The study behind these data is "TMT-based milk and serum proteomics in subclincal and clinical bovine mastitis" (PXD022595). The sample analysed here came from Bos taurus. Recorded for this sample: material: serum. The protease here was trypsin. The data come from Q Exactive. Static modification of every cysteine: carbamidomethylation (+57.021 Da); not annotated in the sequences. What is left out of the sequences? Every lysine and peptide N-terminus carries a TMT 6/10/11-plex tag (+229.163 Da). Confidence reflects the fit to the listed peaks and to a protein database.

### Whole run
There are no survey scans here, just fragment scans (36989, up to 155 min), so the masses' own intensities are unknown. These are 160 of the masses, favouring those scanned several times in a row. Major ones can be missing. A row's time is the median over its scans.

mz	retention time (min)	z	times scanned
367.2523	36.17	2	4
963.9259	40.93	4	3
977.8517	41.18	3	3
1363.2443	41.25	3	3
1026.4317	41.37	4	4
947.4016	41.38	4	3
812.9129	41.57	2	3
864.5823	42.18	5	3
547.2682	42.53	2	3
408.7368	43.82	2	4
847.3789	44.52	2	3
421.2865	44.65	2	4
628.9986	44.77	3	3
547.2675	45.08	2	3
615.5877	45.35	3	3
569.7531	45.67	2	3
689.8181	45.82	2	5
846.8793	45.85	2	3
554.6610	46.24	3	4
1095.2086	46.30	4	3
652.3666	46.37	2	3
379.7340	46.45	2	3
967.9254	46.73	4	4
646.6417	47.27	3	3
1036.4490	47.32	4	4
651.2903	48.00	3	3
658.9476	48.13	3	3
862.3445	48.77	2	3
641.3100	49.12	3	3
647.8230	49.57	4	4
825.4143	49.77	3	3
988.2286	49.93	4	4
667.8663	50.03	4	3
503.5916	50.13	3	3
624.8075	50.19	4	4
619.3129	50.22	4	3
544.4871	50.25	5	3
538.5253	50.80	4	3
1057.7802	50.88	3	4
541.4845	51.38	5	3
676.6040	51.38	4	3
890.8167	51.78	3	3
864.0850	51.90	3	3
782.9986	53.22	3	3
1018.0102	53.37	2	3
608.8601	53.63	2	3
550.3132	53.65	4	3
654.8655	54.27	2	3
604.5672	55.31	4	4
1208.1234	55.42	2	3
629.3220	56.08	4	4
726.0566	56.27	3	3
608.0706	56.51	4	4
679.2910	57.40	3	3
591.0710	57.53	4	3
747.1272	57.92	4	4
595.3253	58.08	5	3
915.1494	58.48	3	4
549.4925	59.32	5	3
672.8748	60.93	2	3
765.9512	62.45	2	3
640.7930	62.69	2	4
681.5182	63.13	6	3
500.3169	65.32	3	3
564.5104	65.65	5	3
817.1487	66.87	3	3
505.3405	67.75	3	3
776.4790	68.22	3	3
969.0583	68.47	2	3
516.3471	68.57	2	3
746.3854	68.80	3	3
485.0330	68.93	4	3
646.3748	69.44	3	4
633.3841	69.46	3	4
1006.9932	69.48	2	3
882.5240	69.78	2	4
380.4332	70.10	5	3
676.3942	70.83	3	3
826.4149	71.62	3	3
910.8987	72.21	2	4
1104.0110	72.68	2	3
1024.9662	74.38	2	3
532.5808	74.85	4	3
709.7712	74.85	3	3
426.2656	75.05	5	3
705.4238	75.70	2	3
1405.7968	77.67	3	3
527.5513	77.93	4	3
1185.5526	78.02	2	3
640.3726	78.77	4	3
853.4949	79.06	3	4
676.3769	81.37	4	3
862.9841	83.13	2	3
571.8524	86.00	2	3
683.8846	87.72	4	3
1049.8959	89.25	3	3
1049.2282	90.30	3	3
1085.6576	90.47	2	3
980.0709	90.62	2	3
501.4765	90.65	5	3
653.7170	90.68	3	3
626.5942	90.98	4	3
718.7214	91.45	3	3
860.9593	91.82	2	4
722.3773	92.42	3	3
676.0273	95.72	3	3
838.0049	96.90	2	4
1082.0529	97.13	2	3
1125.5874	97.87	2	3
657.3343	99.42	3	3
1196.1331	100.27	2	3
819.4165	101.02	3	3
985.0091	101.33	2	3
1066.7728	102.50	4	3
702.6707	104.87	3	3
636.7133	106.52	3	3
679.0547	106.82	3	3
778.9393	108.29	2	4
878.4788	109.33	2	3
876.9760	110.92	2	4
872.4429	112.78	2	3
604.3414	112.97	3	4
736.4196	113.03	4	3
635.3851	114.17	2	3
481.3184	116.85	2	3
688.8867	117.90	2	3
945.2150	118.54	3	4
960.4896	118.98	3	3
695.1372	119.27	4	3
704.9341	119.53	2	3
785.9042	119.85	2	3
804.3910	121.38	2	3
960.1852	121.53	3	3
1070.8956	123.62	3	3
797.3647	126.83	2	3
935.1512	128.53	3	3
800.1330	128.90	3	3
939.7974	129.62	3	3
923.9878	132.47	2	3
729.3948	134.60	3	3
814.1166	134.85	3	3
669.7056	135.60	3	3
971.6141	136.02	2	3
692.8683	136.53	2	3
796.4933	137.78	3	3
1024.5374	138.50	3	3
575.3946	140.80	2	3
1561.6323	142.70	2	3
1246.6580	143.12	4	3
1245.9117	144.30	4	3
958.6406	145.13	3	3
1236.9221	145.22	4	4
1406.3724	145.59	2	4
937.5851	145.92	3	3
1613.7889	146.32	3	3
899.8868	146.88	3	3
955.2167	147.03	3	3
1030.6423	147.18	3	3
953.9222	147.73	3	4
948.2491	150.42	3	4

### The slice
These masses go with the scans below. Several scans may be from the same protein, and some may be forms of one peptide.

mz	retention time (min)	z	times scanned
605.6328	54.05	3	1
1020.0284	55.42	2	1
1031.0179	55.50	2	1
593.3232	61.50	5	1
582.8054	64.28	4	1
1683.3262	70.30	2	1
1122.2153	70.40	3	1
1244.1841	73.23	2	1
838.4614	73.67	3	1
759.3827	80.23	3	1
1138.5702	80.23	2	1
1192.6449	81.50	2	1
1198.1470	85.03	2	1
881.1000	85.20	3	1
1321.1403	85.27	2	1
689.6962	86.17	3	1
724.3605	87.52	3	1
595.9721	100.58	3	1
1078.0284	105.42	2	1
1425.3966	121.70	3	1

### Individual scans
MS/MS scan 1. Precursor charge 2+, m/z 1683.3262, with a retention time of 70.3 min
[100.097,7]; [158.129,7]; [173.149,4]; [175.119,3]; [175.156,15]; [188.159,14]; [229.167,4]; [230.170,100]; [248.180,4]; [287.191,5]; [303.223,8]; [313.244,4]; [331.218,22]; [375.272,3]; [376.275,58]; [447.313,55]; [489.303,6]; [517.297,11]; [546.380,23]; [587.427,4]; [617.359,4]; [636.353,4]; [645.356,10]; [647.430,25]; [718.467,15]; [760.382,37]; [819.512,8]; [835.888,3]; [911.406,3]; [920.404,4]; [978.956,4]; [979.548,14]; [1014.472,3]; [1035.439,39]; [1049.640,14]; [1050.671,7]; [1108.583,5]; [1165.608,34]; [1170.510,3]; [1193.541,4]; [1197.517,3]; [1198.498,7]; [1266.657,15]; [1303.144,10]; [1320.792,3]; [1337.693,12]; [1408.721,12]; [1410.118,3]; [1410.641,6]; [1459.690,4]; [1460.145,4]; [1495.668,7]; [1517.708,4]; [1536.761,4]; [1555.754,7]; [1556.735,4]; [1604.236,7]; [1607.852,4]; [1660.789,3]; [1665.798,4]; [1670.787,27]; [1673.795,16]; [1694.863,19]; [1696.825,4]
Peptide: TWQDCDYKDSAQAATGECTATVAK selected as M+1
Conf.: 0.99
Matched peaks: 376.275 -> y1; 447.313 -> y2; 546.380 -> y3; 647.430 -> y4; 718.467 -> y5; 819.512 -> y6; 979.548 -> y7; 1108.583 -> y8; 1165.608 -> y9; 1266.657 -> y10; 1337.693 -> y11; 1408.721 -> y12; 1694.863 -> y15; 1303.144 -> y20^2+; 1517.708 -> y23^2+; 331.218 -> b1; 517.297 -> b2; 645.356 -> b3; 760.382 -> b4; 920.404 -> b5; 1035.439 -> b6; 1198.498 -> b7; 1555.754 -> b8; 1670.787 -> b9; 978.956 -> b12^2+; 1014.472 -> b13^2+; 1193.541 -> b17^2+; 1410.118 -> b21^2+; 1459.690 -> b22^2+; 303.223 -> a1; 489.303 -> a2; 617.359 -> a3; 1170.510 -> a7; 1673.795 -> p-H2O^2+; 636.353 -> internal DYK; 230.170 -> intact tag

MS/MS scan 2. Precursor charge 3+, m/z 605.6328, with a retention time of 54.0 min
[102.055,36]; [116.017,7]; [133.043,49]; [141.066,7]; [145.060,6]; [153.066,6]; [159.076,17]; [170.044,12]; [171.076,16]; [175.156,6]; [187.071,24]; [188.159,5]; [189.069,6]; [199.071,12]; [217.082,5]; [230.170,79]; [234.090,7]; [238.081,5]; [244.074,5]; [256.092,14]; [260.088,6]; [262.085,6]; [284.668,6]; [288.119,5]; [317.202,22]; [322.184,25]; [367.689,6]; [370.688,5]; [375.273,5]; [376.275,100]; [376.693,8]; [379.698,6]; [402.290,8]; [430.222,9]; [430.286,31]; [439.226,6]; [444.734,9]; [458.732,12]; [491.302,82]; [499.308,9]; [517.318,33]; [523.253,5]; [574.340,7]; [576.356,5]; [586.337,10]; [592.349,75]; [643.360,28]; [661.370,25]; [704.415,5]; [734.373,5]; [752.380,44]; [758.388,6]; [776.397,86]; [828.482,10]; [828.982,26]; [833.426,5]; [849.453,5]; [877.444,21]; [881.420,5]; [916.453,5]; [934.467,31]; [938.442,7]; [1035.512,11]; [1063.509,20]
Peptide: SLSSGDTGECTDK
Conf.: 0.99
Matched peaks: 376.275 -> y1; 491.302 -> y2; 592.349 -> y3; 752.380 -> y4; 376.693 -> y4^2+; 881.420 -> y5; 938.442 -> y6; 317.202 -> b1; 430.286 -> b2; 517.318 -> b3; 661.370 -> b5; 776.397 -> b6; 877.444 -> b7; 934.467 -> b8; 1063.509 -> b9; 574.340 -> y3-H2O; 734.373 -> y4-H2O; 367.689 -> y4-H2O^2+; 499.308 -> b3-H2O; 586.337 -> b4-H2O; 643.360 -> b5-H2O; 758.388 -> b6-H2O; 916.453 -> b8-H2O; 402.290 -> a2; 849.453 -> a7; 1035.512 -> a9; 141.066 -> internal TG-H2O; 145.060 -> internal SG; 159.076 -> internal TG; 187.071 -> internal GE; 199.071 -> internal DT-H2O; 217.082 -> internal DT; 234.090 -> internal CT-CO; 244.074 -> internal CT-H2O; 260.088 -> internal SGD; 262.085 -> internal CT; 288.119 -> internal TGE; 102.055 -> immonium E; 133.043 -> immonium C(cam); 230.170 -> intact tag

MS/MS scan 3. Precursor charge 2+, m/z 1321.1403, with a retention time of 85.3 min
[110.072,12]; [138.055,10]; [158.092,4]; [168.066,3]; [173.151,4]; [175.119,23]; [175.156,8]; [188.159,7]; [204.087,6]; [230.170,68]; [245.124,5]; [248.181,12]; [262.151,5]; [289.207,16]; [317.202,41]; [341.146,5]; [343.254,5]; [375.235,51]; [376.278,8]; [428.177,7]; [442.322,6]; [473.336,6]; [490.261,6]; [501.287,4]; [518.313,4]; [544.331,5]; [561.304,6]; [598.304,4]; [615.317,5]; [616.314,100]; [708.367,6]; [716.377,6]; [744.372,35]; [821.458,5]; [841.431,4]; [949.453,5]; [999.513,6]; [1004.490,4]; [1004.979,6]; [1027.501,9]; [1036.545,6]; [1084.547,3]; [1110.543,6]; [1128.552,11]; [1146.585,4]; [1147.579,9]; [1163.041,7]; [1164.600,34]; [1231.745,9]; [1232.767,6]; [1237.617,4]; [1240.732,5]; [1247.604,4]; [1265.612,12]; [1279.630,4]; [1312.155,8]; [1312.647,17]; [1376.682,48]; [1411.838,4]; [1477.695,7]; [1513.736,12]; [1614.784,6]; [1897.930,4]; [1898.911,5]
Peptide: SPSDQPWTHPDQSQLFADLSR
Conf.: 0.99
Matched peaks: 175.119 -> y1; 262.151 -> y2; 375.235 -> y3; 490.261 -> y4; 561.304 -> y5; 708.367 -> y6; 821.458 -> y7; 1036.545 -> y9; 1164.600 -> y10; 1279.630 -> y11; 1376.682 -> y12; 1513.736 -> y13; 1614.784 -> y14; 1897.930 -> y16; 1163.041 -> y20^2+; 317.202 -> b1; 501.287 -> b3; 616.314 -> b4; 744.372 -> b5; 841.431 -> b6; 1027.501 -> b7; 1128.552 -> b8; 1265.612 -> b9; 1477.695 -> b11; 158.092 -> y1-NH3; 245.124 -> y2-NH3; 1146.585 -> y10-H2O; 1147.579 -> y10-NH3; 1004.490 -> y17-H2O^2+; 1004.979 -> y17-NH3^2+; 598.304 -> b4-H2O; 1110.543 -> b8-H2O; 1247.604 -> b9-H2O; 289.207 -> a1; 716.377 -> a5; 999.513 -> a7; 1237.617 -> a9; 341.146 -> internal DQP; 428.177 -> internal PSDQ; 110.072 -> immonium H; 230.170 -> intact tag

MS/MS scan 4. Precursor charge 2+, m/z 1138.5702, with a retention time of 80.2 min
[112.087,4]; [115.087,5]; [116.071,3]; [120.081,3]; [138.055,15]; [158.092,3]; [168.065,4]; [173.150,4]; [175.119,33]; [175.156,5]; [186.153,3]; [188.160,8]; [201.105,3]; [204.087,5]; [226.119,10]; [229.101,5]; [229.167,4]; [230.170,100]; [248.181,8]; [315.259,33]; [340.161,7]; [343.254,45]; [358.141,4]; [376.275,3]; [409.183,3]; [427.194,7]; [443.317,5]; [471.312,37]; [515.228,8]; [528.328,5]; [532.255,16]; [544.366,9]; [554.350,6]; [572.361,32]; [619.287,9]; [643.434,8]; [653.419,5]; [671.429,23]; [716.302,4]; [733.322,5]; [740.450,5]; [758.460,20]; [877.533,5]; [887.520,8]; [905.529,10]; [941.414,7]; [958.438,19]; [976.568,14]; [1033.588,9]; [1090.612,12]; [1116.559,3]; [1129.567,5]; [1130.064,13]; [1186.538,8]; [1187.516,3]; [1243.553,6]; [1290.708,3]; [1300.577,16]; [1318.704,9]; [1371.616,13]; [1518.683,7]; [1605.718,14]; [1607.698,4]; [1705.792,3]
Peptide: IQTVSFAGGPMPQNSPMER
Conf.: 0.99
Matched peaks: 175.119 -> y1; 532.255 -> y4; 619.287 -> y5; 733.322 -> y6; 958.438 -> y8; 1186.538 -> y10; 1243.553 -> y11; 1300.577 -> y12; 1371.616 -> y13; 1518.683 -> y14; 1605.718 -> y15; 343.254 -> b1; 471.312 -> b2; 572.361 -> b3; 671.429 -> b4; 758.460 -> b5; 905.529 -> b6; 976.568 -> b7; 1033.588 -> b8; 1090.612 -> b9; 1318.704 -> b11; 158.092 -> y1-NH3; 515.228 -> y4-NH3; 716.302 -> y6-NH3; 941.414 -> y8-NH3; 554.350 -> b3-H2O; 653.419 -> b4-H2O; 740.450 -> b5-H2O; 887.520 -> b6-H2O; 315.259 -> a1; 443.317 -> a2; 544.366 -> a3; 643.434 -> a4; 877.533 -> a6; 1290.708 -> a11; 1129.567 -> p-H2O^2+; 1130.064 -> p-NH3^2+; 201.105 -> internal PM-CO; 226.119 -> internal PQ; 229.101 -> internal PM; 340.161 -> internal PQN; 358.141 -> internal PME; 427.194 -> internal PQNS; 112.087 -> immonium R-NH3; 120.081 -> immonium F; 230.170 -> intact tag

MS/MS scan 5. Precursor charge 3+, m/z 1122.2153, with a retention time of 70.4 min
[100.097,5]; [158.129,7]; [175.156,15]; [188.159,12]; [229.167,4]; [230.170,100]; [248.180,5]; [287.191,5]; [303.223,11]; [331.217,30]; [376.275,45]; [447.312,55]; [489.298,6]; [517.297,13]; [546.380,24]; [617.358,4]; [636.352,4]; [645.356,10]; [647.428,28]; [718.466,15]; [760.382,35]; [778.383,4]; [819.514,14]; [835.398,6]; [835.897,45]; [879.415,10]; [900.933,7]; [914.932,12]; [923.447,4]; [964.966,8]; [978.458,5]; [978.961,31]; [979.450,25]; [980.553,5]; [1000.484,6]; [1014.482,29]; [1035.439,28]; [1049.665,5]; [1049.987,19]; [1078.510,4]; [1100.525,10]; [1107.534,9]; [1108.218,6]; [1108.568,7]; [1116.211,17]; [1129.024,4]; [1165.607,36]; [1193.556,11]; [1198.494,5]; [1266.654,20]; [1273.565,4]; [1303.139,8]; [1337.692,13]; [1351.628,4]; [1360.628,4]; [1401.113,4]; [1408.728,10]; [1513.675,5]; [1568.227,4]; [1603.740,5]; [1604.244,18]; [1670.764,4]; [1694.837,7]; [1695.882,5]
Peptide: TWQDCDYKDSAQAATGECTATVAK
Conf.: 0.99
Matched peaks: 376.275 -> y1; 447.312 -> y2; 546.380 -> y3; 647.428 -> y4; 718.466 -> y5; 819.514 -> y6; 1165.607 -> y9; 1266.654 -> y10; 1337.692 -> y11; 1408.728 -> y12; 1303.139 -> y20^2+; 331.217 -> b1; 517.297 -> b2; 645.356 -> b3; 760.382 -> b4; 1035.439 -> b6; 1198.494 -> b7; 778.383 -> b8^2+; 835.897 -> b9^2+; 879.415 -> b10^2+; 914.932 -> b11^2+; 978.961 -> b12^2+; 1014.482 -> b13^2+; 1100.525 -> b15^2+; 1129.024 -> b16^2+; 1193.556 -> b17^2+; 1273.565 -> b18^2+; 303.223 -> a1; 489.298 -> a2; 617.358 -> a3; 1116.211 -> p-H2O^3+; 636.352 -> internal DYK; 230.170 -> intact tag

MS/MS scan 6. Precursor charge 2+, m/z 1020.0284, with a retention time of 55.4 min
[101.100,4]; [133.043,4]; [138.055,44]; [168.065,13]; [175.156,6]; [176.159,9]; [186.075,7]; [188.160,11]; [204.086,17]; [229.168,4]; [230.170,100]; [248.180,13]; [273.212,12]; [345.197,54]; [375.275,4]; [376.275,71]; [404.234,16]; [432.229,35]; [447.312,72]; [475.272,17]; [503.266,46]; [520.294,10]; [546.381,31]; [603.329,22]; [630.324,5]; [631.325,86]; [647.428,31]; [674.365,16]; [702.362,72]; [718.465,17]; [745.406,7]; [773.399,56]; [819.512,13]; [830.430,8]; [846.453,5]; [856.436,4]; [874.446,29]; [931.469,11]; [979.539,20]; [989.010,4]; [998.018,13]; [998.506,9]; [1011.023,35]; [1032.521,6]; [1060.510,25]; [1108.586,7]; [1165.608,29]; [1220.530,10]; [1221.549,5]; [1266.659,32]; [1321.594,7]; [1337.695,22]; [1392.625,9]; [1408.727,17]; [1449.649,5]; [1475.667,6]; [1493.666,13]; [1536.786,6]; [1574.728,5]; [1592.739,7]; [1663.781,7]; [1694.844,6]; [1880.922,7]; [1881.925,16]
Against scan 5, this peptide measures about 1325.58 Da lighter. Shared peaks include scan 5's y3, y4, y5, y6, y9, y10, y11 and y12.
Peptide: DSAQAATGECTATVAK
Conf.: 0.99
Matched peaks: 376.275 -> y1; 447.312 -> y2; 546.381 -> y3; 647.428 -> y4; 718.465 -> y5; 819.512 -> y6; 979.539 -> y7; 1108.586 -> y8; 1165.608 -> y9; 1266.659 -> y10; 1337.695 -> y11; 1408.727 -> y12; 1536.786 -> y13; 1694.844 -> y15; 345.197 -> b1; 432.229 -> b2; 503.266 -> b3; 631.325 -> b4; 702.362 -> b5; 773.399 -> b6; 874.446 -> b7; 931.469 -> b8; 1060.510 -> b9; 1220.530 -> b10; 1321.594 -> b11; 1392.625 -> b12; 1493.666 -> b13; 1592.739 -> b14; 1663.781 -> b15; 856.436 -> b7-H2O; 1475.667 -> b13-H2O; 1574.728 -> b14-H2O; 404.234 -> a2; 475.272 -> a3; 603.329 -> a4; 674.365 -> a5; 745.406 -> a6; 846.453 -> a7; 1032.521 -> a9; 1011.023 -> p-H2O^2+; 133.043 -> immonium C(cam); 230.170 -> intact tag

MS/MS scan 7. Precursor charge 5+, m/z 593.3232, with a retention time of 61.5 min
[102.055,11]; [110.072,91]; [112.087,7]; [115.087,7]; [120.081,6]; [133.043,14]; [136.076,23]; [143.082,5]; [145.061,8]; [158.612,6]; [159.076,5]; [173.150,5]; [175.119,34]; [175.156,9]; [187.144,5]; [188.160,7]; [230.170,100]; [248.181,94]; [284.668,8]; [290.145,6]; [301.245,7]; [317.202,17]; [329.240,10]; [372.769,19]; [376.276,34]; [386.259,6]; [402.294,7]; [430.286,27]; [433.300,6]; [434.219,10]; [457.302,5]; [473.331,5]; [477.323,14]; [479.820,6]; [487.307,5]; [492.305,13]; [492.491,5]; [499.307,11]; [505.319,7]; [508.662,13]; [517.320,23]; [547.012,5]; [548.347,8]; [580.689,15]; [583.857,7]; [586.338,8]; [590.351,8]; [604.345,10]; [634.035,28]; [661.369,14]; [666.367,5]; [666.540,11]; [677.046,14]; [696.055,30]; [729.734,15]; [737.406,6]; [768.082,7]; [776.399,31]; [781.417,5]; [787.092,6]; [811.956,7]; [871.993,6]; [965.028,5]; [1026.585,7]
Compared with scan 2, the neutral mass is about 1147.70 Da heavier. The peaks in common include that scan's b1, b2, b3, b5 and b6.
Peptide: SLSSGDTGECTDKAHVDVKLR
Conf.: 0.99
Matched peaks: 175.119 -> y1; 372.769 -> y4^2+; 479.820 -> y6^2+; 548.347 -> y7^2+; 583.857 -> y8^2+; 508.662 -> y9^3+; 547.012 -> y10^3+; 580.689 -> y11^3+; 634.035 -> y12^3+; 677.046 -> y13^3+; 696.055 -> y14^3+; 729.734 -> y15^3+; 768.082 -> y16^3+; 787.092 -> y17^3+; 317.202 -> b1; 430.286 -> b2; 517.320 -> b3; 604.345 -> b4; 661.369 -> b5; 776.399 -> b6; 499.307 -> b3-H2O; 586.338 -> b4-H2O; 402.294 -> a2; 145.061 -> internal SG; 159.076 -> internal TG; 102.055 -> immonium E; 110.072 -> immonium H; 112.087 -> immonium R-NH3; 133.043 -> immonium C(cam); 230.170 -> intact tag

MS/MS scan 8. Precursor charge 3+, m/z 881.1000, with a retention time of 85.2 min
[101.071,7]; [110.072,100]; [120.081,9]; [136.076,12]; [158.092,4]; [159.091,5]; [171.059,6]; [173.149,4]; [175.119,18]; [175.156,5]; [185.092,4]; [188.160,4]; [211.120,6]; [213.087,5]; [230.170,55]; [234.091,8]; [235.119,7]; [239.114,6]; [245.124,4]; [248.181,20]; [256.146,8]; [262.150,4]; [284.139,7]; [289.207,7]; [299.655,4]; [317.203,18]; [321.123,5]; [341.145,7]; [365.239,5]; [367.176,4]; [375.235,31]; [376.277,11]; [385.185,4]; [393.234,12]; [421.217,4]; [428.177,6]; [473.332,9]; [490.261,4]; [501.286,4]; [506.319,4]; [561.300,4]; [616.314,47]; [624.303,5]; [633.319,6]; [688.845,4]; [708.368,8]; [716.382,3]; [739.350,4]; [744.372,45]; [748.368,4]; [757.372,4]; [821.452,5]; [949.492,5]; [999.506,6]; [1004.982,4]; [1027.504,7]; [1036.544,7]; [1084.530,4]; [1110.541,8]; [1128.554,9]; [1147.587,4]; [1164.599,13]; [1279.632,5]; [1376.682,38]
Same neutral mass as scan 3, in a different charge state and at about the same time. Shared peaks include that scan's y4, y5, y6, y7, y9, y10, y11 and y12.
Peptide: SPSDQPWTHPDQSQLFADLSR
Conf.: 0.99
Matched peaks: 175.119 -> y1; 262.150 -> y2; 375.235 -> y3; 490.261 -> y4; 561.300 -> y5; 708.368 -> y6; 821.452 -> y7; 1036.544 -> y9; 1164.599 -> y10; 1279.632 -> y11; 1376.682 -> y12; 688.845 -> y12^2+; 757.372 -> y13^2+; 317.203 -> b1; 501.286 -> b3; 616.314 -> b4; 744.372 -> b5; 1027.504 -> b7; 1128.554 -> b8; 739.350 -> b11^2+; 158.092 -> y1-NH3; 245.124 -> y2-NH3; 748.368 -> y13-H2O^2+; 1004.982 -> y17-NH3^2+; 1110.541 -> b8-H2O; 624.303 -> b9-H2O^2+; 289.207 -> a1; 716.382 -> a5; 999.506 -> a7; 185.092 -> internal PS; 211.120 -> internal TH-CO; 213.087 -> internal PD; 235.119 -> internal HP; 239.114 -> internal TH; 256.146 -> internal PW-CO; 284.139 -> internal PW; 341.145 -> internal DQP; 367.176 -> internal PWT-H2O; 385.185 -> internal PWT; 428.177 -> internal PSDQ; 101.071 -> immonium Q; 110.072 -> immonium H; 120.081 -> immonium F; 159.091 -> immonium W; 230.170 -> intact tag

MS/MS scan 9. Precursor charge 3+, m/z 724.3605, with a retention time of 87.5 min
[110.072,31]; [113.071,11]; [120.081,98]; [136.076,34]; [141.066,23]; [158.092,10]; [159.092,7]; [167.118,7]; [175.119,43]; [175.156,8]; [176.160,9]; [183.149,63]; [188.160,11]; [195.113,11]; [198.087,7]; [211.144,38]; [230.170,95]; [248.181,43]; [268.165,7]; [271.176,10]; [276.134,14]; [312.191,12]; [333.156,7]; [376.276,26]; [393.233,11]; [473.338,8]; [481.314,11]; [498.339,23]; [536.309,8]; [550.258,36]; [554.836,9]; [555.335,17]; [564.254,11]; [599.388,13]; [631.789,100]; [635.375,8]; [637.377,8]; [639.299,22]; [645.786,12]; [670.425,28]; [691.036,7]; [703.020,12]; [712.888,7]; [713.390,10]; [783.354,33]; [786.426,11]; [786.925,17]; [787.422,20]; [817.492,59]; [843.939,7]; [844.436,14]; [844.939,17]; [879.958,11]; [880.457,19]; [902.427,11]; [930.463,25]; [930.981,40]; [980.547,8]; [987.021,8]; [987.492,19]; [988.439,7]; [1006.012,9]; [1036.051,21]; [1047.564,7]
Peptide: YMDSGFGM[Oxidation]GYFATPLIR
Conf.: 0.90
Matched peaks: 175.119 -> y1; 498.339 -> y4; 599.388 -> y5; 670.425 -> y6; 817.492 -> y7; 980.547 -> y8; 393.233 -> b1; 639.299 -> b3; 783.354 -> b5; 158.092 -> y1-NH3; 271.176 -> y2-NH3; 481.314 -> y4-NH3; 703.020 -> p-CH4SO^3+; 312.191 -> internal TPL; 120.081 -> immonium F; 136.076 -> immonium Y; 230.170 -> intact tag

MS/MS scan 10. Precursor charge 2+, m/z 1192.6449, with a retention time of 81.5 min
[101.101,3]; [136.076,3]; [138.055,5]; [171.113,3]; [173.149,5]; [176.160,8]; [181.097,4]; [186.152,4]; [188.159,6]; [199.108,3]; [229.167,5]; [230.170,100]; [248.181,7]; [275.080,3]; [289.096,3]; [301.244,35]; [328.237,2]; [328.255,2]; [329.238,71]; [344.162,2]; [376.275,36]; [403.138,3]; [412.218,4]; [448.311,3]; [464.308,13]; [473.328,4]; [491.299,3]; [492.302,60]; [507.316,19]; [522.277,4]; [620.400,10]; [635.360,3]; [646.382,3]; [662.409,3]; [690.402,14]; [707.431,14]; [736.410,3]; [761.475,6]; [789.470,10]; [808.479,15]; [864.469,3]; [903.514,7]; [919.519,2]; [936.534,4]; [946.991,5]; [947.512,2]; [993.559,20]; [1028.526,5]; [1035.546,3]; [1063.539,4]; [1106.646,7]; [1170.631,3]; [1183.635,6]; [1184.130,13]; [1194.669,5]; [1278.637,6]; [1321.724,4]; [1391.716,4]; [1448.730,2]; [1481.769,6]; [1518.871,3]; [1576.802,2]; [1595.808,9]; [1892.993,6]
Peptide: VYPTVNCQSLGQTSLMK
Conf.: 0.99
Matched peaks: 376.275 -> y1; 507.316 -> y2; 620.400 -> y3; 707.431 -> y4; 808.479 -> y5; 936.534 -> y6; 993.559 -> y7; 1106.646 -> y8; 1321.724 -> y10; 1481.769 -> y11; 1595.808 -> y12; 946.991 -> y15^2+; 1028.526 -> y16^2+; 329.238 -> b1; 492.302 -> b2; 690.402 -> b4; 789.470 -> b5; 903.514 -> b6; 1063.539 -> b7; 1278.637 -> b9; 1391.716 -> b10; 1448.730 -> b11; 1576.802 -> b12; 919.519 -> y6-NH3; 301.244 -> a1; 464.308 -> a2; 662.409 -> a4; 761.475 -> a5; 1035.546 -> a7; 1183.635 -> p-H2O^2+; 1184.130 -> p-NH3^2+; 171.113 -> internal LG; 181.097 -> internal PT-H2O; 199.108 -> internal PT; 275.080 -> internal NC; 289.096 -> internal CQ; 403.138 -> internal NCQ; 412.218 -> internal PTVN; 136.076 -> immonium Y; 230.170 -> intact tag

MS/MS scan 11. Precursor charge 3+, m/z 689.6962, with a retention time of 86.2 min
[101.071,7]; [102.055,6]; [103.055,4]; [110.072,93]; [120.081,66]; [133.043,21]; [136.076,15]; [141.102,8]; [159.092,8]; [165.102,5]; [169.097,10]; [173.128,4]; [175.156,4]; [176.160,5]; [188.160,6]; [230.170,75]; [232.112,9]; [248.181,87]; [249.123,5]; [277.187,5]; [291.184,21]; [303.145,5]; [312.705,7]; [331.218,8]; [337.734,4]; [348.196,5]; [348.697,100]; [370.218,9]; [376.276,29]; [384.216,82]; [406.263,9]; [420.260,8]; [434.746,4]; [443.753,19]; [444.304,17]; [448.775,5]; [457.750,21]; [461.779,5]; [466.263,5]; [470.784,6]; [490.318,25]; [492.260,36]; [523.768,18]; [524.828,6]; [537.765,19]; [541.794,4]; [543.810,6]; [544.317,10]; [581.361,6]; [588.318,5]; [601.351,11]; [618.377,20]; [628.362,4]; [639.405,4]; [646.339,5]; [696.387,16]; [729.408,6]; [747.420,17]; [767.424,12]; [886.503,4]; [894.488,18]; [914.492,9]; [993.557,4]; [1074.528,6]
Peptide: TLHDAFCVFEQNK
Conf.: 0.99
Matched peaks: 376.276 -> y1; 490.318 -> y2; 618.377 -> y3; 747.420 -> y4; 894.488 -> y5; 993.557 -> y6; 331.218 -> b1; 444.304 -> b2; 581.361 -> b3; 291.184 -> b3^2+; 696.387 -> b4; 348.697 -> b4^2+; 767.424 -> b5; 384.216 -> b5^2+; 914.492 -> b6; 457.750 -> b6^2+; 1074.528 -> b7; 537.765 -> b7^2+; 601.351 -> y3-NH3; 729.408 -> y4-H2O; 886.503 -> a6; 101.071 -> immonium Q; 102.055 -> immonium E; 110.072 -> immonium H; 120.081 -> immonium F; 133.043 -> immonium C(cam); 230.170 -> intact tag

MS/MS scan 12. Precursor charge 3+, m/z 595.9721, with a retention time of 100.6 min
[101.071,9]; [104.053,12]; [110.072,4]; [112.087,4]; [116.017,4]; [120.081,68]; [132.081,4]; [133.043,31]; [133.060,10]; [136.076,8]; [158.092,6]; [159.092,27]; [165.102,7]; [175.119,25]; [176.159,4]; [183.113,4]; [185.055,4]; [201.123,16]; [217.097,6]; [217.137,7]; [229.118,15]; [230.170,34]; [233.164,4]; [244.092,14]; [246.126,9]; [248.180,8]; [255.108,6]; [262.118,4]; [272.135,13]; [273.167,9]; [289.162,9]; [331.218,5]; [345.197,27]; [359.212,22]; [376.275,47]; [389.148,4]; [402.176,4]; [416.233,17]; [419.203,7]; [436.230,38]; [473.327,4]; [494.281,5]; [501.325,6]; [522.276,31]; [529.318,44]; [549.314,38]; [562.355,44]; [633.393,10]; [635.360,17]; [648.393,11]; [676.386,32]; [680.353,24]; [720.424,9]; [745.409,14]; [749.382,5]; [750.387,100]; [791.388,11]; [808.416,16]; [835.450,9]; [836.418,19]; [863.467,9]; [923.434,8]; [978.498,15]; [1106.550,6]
Peptide: EYLDIDQMIFNR
Conf.: 0.99
Matched peaks: 175.119 -> y1; 289.162 -> y2; 436.230 -> y3; 549.314 -> y4; 680.353 -> y5; 808.416 -> y6; 923.434 -> y7; 359.212 -> b1; 522.276 -> b2; 635.360 -> b3; 750.387 -> b4; 863.467 -> b5; 978.498 -> b6; 1106.550 -> b7; 158.092 -> y1-NH3; 272.135 -> y2-NH3; 419.203 -> y3-NH3; 791.388 -> y6-NH3; 331.218 -> a1; 494.281 -> a2; 201.123 -> internal LD-CO; 229.118 -> internal LD; 244.092 -> internal DQ; 262.118 -> internal FN; 101.071 -> immonium Q; 104.053 -> immonium M; 112.087 -> immonium R-NH3; 120.081 -> immonium F; 136.076 -> immonium Y; 230.170 -> intact tag

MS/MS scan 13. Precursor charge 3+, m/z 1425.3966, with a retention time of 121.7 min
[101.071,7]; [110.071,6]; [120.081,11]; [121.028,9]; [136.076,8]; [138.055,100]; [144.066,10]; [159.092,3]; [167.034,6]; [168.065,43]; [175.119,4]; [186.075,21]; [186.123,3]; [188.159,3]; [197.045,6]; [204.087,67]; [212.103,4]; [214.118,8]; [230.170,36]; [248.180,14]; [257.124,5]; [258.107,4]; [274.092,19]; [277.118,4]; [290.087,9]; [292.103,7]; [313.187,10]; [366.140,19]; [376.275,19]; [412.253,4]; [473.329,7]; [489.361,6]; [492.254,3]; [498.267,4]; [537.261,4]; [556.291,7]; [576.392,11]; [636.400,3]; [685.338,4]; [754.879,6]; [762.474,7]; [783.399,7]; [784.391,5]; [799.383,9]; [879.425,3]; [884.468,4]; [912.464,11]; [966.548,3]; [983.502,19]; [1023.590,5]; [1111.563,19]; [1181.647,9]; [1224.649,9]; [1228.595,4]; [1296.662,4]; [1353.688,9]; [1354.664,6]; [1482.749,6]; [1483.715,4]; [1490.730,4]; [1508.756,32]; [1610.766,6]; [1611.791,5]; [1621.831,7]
Peptide: YYENLAQLEEQFEAGQVNVVVIPDDGTGGFWSLK
Conf.: 0.99
Matched peaks: 376.275 -> y1; 489.361 -> y2; 576.392 -> y3; 762.474 -> y4; 966.548 -> y6; 1023.590 -> y7; 1181.647 -> y9; 1296.662 -> y10; 1508.756 -> y12; 754.879 -> y12^2+; 1621.831 -> y13; 556.291 -> b2; 685.338 -> b3; 799.383 -> b4; 912.464 -> b5; 983.502 -> b6; 1111.563 -> b7; 1224.649 -> b8; 1353.688 -> b9; 1482.749 -> b10; 1610.766 -> b11; 1490.730 -> y12-H2O; 884.468 -> a5; 257.124 -> internal AGQ; 258.107 -> internal EAG; 313.187 -> internal LAQ; 412.253 -> internal VNVV; 101.071 -> immonium Q; 120.081 -> immonium F; 136.076 -> immonium Y; 159.092 -> immonium W; 230.170 -> intact tag

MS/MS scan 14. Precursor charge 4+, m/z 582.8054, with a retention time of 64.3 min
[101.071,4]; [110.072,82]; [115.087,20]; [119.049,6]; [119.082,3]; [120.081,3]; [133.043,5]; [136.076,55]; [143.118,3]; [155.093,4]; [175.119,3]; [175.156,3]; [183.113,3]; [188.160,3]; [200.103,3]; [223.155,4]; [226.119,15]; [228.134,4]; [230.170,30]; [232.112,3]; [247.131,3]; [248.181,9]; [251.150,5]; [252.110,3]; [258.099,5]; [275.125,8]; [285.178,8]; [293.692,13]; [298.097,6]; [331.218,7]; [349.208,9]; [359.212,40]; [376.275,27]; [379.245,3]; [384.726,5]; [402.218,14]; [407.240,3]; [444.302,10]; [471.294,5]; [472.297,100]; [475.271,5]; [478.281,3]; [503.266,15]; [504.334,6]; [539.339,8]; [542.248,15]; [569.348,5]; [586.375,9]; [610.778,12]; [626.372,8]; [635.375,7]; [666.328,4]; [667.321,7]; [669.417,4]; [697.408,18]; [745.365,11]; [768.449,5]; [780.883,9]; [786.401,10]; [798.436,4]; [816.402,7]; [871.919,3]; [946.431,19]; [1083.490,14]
Peptide: ELPQAAGVLHHCCSYK
Conf.: 0.99
Matched peaks: 376.275 -> y1; 539.339 -> y2; 626.372 -> y3; 786.401 -> y4; 946.431 -> y5; 1083.490 -> y6; 542.248 -> y6^2+; 610.778 -> y7^2+; 667.321 -> y8^2+; 745.365 -> y10^2+; 780.883 -> y11^2+; 816.402 -> y12^2+; 359.212 -> b1; 472.297 -> b2; 569.348 -> b3; 697.408 -> b4; 768.449 -> b5; 871.919 -> y13-NH3^2+; 331.218 -> a1; 444.302 -> a2; 669.417 -> a4; 200.103 -> internal QA; 223.155 -> internal LH-CO; 226.119 -> internal PQ; 228.134 -> internal AGV; 247.131 -> internal HH-CO; 251.150 -> internal LH; 275.125 -> internal HH; 298.097 -> internal HC; 407.240 -> internal GVLH; 101.071 -> immonium Q; 110.072 -> immonium H; 133.043 -> immonium C(cam); 136.076 -> immonium Y; 230.170 -> intact tag

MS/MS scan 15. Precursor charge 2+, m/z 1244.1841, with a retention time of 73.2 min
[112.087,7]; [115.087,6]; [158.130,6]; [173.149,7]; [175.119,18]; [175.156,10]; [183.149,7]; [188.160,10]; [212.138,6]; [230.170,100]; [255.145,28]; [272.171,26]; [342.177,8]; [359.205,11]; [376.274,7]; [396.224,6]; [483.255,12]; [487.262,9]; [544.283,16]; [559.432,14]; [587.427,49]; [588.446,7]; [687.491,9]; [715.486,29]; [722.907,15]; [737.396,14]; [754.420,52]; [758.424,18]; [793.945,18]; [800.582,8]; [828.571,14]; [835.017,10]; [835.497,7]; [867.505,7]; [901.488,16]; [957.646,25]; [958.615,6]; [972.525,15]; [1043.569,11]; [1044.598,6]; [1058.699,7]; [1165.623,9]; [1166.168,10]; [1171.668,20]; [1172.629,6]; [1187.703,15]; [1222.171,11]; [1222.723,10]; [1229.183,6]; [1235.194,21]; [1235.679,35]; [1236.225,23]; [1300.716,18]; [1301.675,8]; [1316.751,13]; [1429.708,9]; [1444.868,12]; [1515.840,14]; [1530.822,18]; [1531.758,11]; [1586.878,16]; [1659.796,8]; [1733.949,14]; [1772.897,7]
Peptide: KQLETEEQAAFPLGGASPR
Conf.: 0.99
Matched peaks: 175.119 -> y1; 272.171 -> y2; 359.205 -> y3; 487.262 -> y5; 544.283 -> y6; 754.420 -> y8; 901.488 -> y9; 972.525 -> y10; 1043.569 -> y11; 1429.708 -> y14; 1659.796 -> y16; 587.427 -> b1; 715.486 -> b2; 828.571 -> b3; 1187.703 -> b6; 1316.751 -> b7; 1515.840 -> b9; 758.424 -> b9^2+; 1586.878 -> b10; 793.945 -> b10^2+; 1733.949 -> b11; 255.145 -> y2-NH3; 342.177 -> y3-NH3; 737.396 -> y8-NH3; 559.432 -> a1; 687.491 -> a2; 800.582 -> a3; 1235.679 -> p-NH3^2+; 396.224 -> internal PLGGA; 483.255 -> internal PLGGAS; 112.087 -> immonium R-NH3; 230.170 -> intact tag

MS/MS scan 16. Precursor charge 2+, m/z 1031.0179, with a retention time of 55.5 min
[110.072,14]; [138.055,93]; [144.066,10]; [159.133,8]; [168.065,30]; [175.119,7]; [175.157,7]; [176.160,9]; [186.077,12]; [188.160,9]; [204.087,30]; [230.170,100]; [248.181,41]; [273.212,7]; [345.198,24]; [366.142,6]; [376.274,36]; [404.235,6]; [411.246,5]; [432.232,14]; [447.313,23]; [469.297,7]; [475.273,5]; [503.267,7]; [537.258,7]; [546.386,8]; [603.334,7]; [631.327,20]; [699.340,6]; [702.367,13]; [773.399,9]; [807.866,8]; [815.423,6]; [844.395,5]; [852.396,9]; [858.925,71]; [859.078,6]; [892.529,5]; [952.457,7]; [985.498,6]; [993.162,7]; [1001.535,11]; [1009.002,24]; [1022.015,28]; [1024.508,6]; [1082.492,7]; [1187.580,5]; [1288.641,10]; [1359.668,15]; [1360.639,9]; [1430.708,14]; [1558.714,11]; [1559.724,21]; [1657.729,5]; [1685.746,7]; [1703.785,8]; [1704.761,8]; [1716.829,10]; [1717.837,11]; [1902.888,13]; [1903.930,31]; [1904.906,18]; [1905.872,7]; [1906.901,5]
Compared with scan 6, this peptide measures about 21.98 Da heavier. Shared peaks include that scan's b2, b3, b4, b5, b6, y1, y2 and y3. Shifted by that mass: that scan's b9 to 1082.492, b15 to 1685.746, y9 to 1187.580, y10 to 1288.641, y11 to 1359.668.
Peptide: DSAQAATGECTATVAK with a sodium ion in place of a proton (+21.982 Da); the site is not settled
Conf.: 0.90
Matched peaks: 376.274 -> y1; 447.313 -> y2; 546.386 -> y3; 1187.580 -> y9; 1288.641 -> y10; 1359.668 -> y11; 1430.708 -> y12; 815.423 -> y14^2+; 1716.829 -> y15; 858.925 -> y15^2+; 345.198 -> b1; 432.232 -> b2; 503.267 -> b3; 631.327 -> b4; 702.367 -> b5; 773.399 -> b6; 1082.492 -> b9; 1685.746 -> b15; 404.235 -> a2; 475.273 -> a3; 603.334 -> a4; 1022.015 -> p-H2O^2+; 230.170 -> intact tag; 1717.837 -> y15 isotope

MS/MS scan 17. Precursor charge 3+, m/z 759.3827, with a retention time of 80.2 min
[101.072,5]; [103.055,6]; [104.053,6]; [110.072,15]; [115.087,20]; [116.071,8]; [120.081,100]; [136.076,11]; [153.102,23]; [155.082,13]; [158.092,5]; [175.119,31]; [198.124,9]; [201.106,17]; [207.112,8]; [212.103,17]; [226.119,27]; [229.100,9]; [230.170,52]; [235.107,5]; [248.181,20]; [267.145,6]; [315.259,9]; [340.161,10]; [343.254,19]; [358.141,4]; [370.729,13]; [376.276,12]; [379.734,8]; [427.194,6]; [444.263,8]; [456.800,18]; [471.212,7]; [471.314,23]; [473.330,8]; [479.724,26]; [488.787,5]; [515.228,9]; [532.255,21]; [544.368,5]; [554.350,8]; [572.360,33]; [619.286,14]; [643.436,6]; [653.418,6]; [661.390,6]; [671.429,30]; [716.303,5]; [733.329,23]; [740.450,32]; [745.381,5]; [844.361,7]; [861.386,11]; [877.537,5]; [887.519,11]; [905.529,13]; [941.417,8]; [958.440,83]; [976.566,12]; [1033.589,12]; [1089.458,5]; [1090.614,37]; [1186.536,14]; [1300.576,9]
Same neutral mass as scan 4, in a different charge state and at about the same time. The peaks in common include that scan's b9, y1, y4, y5, y6, y8, y10 and y12.
Peptide: IQTVSFAGGPMPQNSPMER
Conf.: 0.99
Matched peaks: 175.119 -> y1; 532.255 -> y4; 619.286 -> y5; 733.329 -> y6; 861.386 -> y7; 958.440 -> y8; 479.724 -> y8^2+; 1186.536 -> y10; 1300.576 -> y12; 343.254 -> b1; 471.314 -> b2; 572.360 -> b3; 671.429 -> b4; 905.529 -> b6; 976.566 -> b7; 1033.589 -> b8; 1090.614 -> b9; 158.092 -> y1-NH3; 515.228 -> y4-NH3; 716.303 -> y6-NH3; 844.361 -> y7-NH3; 941.417 -> y8-NH3; 471.212 -> y8-NH3^2+; 554.350 -> b3-H2O; 653.418 -> b4-H2O; 740.450 -> b5-H2O; 887.519 -> b6-H2O; 315.259 -> a1; 544.368 -> a3; 643.436 -> a4; 877.537 -> a6; 155.082 -> internal GP; 198.124 -> internal PQ-CO; 201.106 -> internal PM-CO; 207.112 -> internal SF-CO; 212.103 -> internal GGP; 226.119 -> internal PQ; 229.100 -> internal PM; 235.107 -> internal SF; 340.161 -> internal PQN; 358.141 -> internal PME; 427.194 -> internal PQNS; 101.072 -> immonium Q; 104.053 -> immonium M; 120.081 -> immonium F; 230.170 -> intact tag

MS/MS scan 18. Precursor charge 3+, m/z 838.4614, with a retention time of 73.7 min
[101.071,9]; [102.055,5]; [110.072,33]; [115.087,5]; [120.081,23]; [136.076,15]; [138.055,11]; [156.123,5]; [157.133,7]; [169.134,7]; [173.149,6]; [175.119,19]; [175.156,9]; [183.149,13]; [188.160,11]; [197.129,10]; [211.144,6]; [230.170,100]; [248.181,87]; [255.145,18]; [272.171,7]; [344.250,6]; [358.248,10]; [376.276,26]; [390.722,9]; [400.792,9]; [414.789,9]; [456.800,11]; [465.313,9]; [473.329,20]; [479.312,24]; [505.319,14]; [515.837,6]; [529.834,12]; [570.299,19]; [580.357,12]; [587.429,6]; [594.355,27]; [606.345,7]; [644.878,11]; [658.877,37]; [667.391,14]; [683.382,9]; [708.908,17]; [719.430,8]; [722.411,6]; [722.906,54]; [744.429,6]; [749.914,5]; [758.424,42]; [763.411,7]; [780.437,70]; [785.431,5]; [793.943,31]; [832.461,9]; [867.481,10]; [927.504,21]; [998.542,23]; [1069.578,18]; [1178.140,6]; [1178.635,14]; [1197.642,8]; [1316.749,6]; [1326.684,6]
Peptide: KQLETEEQAAFPLGGPSPR
Conf.: 0.99
Matched peaks: 175.119 -> y1; 272.171 -> y2; 570.299 -> y6; 683.382 -> y7; 780.437 -> y8; 390.722 -> y8^2+; 927.504 -> y9; 998.542 -> y10; 1069.578 -> y11; 1197.642 -> y12; 1326.684 -> y13; 587.429 -> b1; 358.248 -> b2^2+; 414.789 -> b3^2+; 479.312 -> b4^2+; 529.834 -> b5^2+; 594.355 -> b6^2+; 1316.749 -> b7; 658.877 -> b7^2+; 722.906 -> b8^2+; 758.424 -> b9^2+; 793.943 -> b10^2+; 867.481 -> b11^2+; 255.145 -> y2-NH3; 763.411 -> y8-NH3; 749.914 -> b9-NH3^2+; 785.431 -> b10-NH3^2+; 832.461 -> p-H2O^3+; 183.149 -> internal PL-CO; 211.144 -> internal PL; 101.071 -> immonium Q; 102.055 -> immonium E; 120.081 -> immonium F; 230.170 -> intact tag

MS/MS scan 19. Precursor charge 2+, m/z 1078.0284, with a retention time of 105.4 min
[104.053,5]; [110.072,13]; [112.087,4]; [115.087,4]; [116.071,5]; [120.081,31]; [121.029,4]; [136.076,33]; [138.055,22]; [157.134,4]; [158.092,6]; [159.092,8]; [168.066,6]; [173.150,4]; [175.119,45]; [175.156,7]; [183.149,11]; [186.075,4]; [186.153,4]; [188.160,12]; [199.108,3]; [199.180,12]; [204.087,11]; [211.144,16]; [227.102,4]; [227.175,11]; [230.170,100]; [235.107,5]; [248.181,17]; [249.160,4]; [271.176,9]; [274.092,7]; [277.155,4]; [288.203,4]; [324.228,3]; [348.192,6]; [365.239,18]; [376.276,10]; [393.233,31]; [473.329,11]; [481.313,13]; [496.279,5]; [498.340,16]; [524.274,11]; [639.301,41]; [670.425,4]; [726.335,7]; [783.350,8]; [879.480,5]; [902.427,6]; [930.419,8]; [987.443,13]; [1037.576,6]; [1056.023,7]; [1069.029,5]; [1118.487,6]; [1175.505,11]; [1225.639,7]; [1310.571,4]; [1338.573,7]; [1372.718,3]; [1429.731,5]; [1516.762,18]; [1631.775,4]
Relative to scan 9, the neutral mass is about 16.02 Da lighter. Recurring here: that scan's b1, b3, b5, y1, y4 and y6.
Peptide: YMDSGFGMGYFATPLIR
Conf.: 0.99
Matched peaks: 175.119 -> y1; 288.203 -> y2; 498.340 -> y4; 670.425 -> y6; 1037.576 -> y9; 1225.639 -> y11; 1372.718 -> y12; 1429.731 -> y13; 1516.762 -> y14; 1631.775 -> y15; 393.233 -> b1; 524.274 -> b2; 639.301 -> b3; 726.335 -> b4; 783.350 -> b5; 930.419 -> b6; 987.443 -> b7; 1118.487 -> b8; 1175.505 -> b9; 1338.573 -> b10; 158.092 -> y1-NH3; 271.176 -> y2-NH3; 481.313 -> y4-NH3; 365.239 -> a1; 496.279 -> a2; 902.427 -> a6; 1310.571 -> a10; 1069.029 -> p-H2O^2+; 183.149 -> internal PL-CO; 199.108 -> internal TP; 199.180 -> internal LI-CO; 211.144 -> internal PL; 227.175 -> internal LI; 324.228 -> internal PLI; 104.053 -> immonium M; 112.087 -> immonium R-NH3; 120.081 -> immonium F; 136.076 -> immonium Y; 230.170 -> intact tag

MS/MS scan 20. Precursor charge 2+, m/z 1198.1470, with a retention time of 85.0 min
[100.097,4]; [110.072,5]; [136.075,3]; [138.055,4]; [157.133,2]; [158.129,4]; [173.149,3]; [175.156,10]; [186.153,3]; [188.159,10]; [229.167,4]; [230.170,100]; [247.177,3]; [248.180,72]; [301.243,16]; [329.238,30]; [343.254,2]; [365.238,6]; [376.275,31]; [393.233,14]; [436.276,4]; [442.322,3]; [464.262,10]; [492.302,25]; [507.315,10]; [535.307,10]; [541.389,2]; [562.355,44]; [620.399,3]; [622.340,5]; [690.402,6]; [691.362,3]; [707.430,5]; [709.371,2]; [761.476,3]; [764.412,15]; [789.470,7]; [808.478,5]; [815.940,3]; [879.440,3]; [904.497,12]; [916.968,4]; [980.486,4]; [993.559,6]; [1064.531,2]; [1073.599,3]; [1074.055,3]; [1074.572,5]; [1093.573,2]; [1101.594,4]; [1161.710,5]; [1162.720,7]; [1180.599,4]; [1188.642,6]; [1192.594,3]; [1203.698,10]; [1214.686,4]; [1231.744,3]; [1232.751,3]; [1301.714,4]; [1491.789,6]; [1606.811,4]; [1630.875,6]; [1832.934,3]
Peptide: VYPTVN[Deamidated]CQPLGQTSLMK
Conf.: 0.99
Matched peaks: 376.275 -> y1; 507.315 -> y2; 620.399 -> y3; 707.430 -> y4; 808.478 -> y5; 993.559 -> y7; 1203.698 -> y9; 1491.789 -> y11; 1606.811 -> y12; 329.238 -> b1; 492.302 -> b2; 690.402 -> b4; 789.470 -> b5; 904.497 -> b6; 1064.531 -> b7; 1192.594 -> b8; 301.243 -> a1; 761.476 -> a5; 136.075 -> immonium Y; 230.170 -> intact tag

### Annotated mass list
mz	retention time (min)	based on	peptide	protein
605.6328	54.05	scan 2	SLSSGDTGECTDK	KNG1 (or a close relative)
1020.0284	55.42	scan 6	DSAQAATGECTATVAK	KNG1
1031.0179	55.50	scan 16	DSAQAATGECTATVAK with a sodium ion in place of a proton (+21.982 Da); the site is not settled	KNG1
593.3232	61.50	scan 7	SLSSGDTGECTDKAHVDVKLR	KNG1 (or a close relative)
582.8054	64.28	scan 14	ELPQAAGVLHHCCSYK	Primary amine oxidase, liver isozyme (Q29437) (or a close relative)
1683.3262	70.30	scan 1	TWQDCDYKDSAQAATGECTATVAK selected as M+1	KNG1
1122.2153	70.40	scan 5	TWQDCDYKDSAQAATGECTATVAK	KNG1
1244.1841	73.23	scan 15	KQLETEEQAAFPLGGASPR	Primary amine oxidase, liver isozyme (Q29437) (or a close relative)
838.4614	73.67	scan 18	KQLETEEQAAFPLGGPSPR	a variant or close relative of Primary amine oxidase, liver isozyme (Q29437)
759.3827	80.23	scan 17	IQTVSFAGGPMPQNSPMER	Primary amine oxidase, liver isozyme (Q29437)
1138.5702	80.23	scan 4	IQTVSFAGGPMPQNSPMER	Primary amine oxidase, liver isozyme (Q29437)
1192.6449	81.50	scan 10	VYPTVNCQSLGQTSLMK	a variant or close relative of KNG1
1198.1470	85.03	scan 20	VYPTVN[Deamidated]CQPLGQTSLMK	KNG1 (or a close relative)
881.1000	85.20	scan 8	SPSDQPWTHPDQSQLFADLSR	Primary amine oxidase, liver isozyme (Q29437)
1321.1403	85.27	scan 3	SPSDQPWTHPDQSQLFADLSR	Primary amine oxidase, liver isozyme (Q29437)
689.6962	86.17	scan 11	TLHDAFCVFEQNK	Primary amine oxidase, liver isozyme (Q29437) (or a close relative)
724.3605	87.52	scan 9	YMDSGFGM[Oxidation]GYFATPLIR	Primary amine oxidase, liver isozyme (Q29437)
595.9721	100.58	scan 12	EYLDIDQMIFNR	Primary amine oxidase, liver isozyme (Q29437) (or a close relative)
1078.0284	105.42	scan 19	YMDSGFGMGYFATPLIR	Primary amine oxidase, liver isozyme (Q29437)
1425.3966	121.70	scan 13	YYENLAQLEEQFEAGQVNVVVIPDDGTGGFWSLK	Primary amine oxidase, liver isozyme (Q29437)

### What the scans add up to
- Scans 1, 2, 5, 6, 7, 10, 16 and 20: 6 peptides of Kininogen-1 (KNG1, P01044) or of its close relatives.
- Scans 3, 4, 8, 9, 11, 12, 13, 14, 15, 17, 18 and 19: 9 peptides of Primary amine oxidase, liver isozyme (Q29437) or of its close relatives.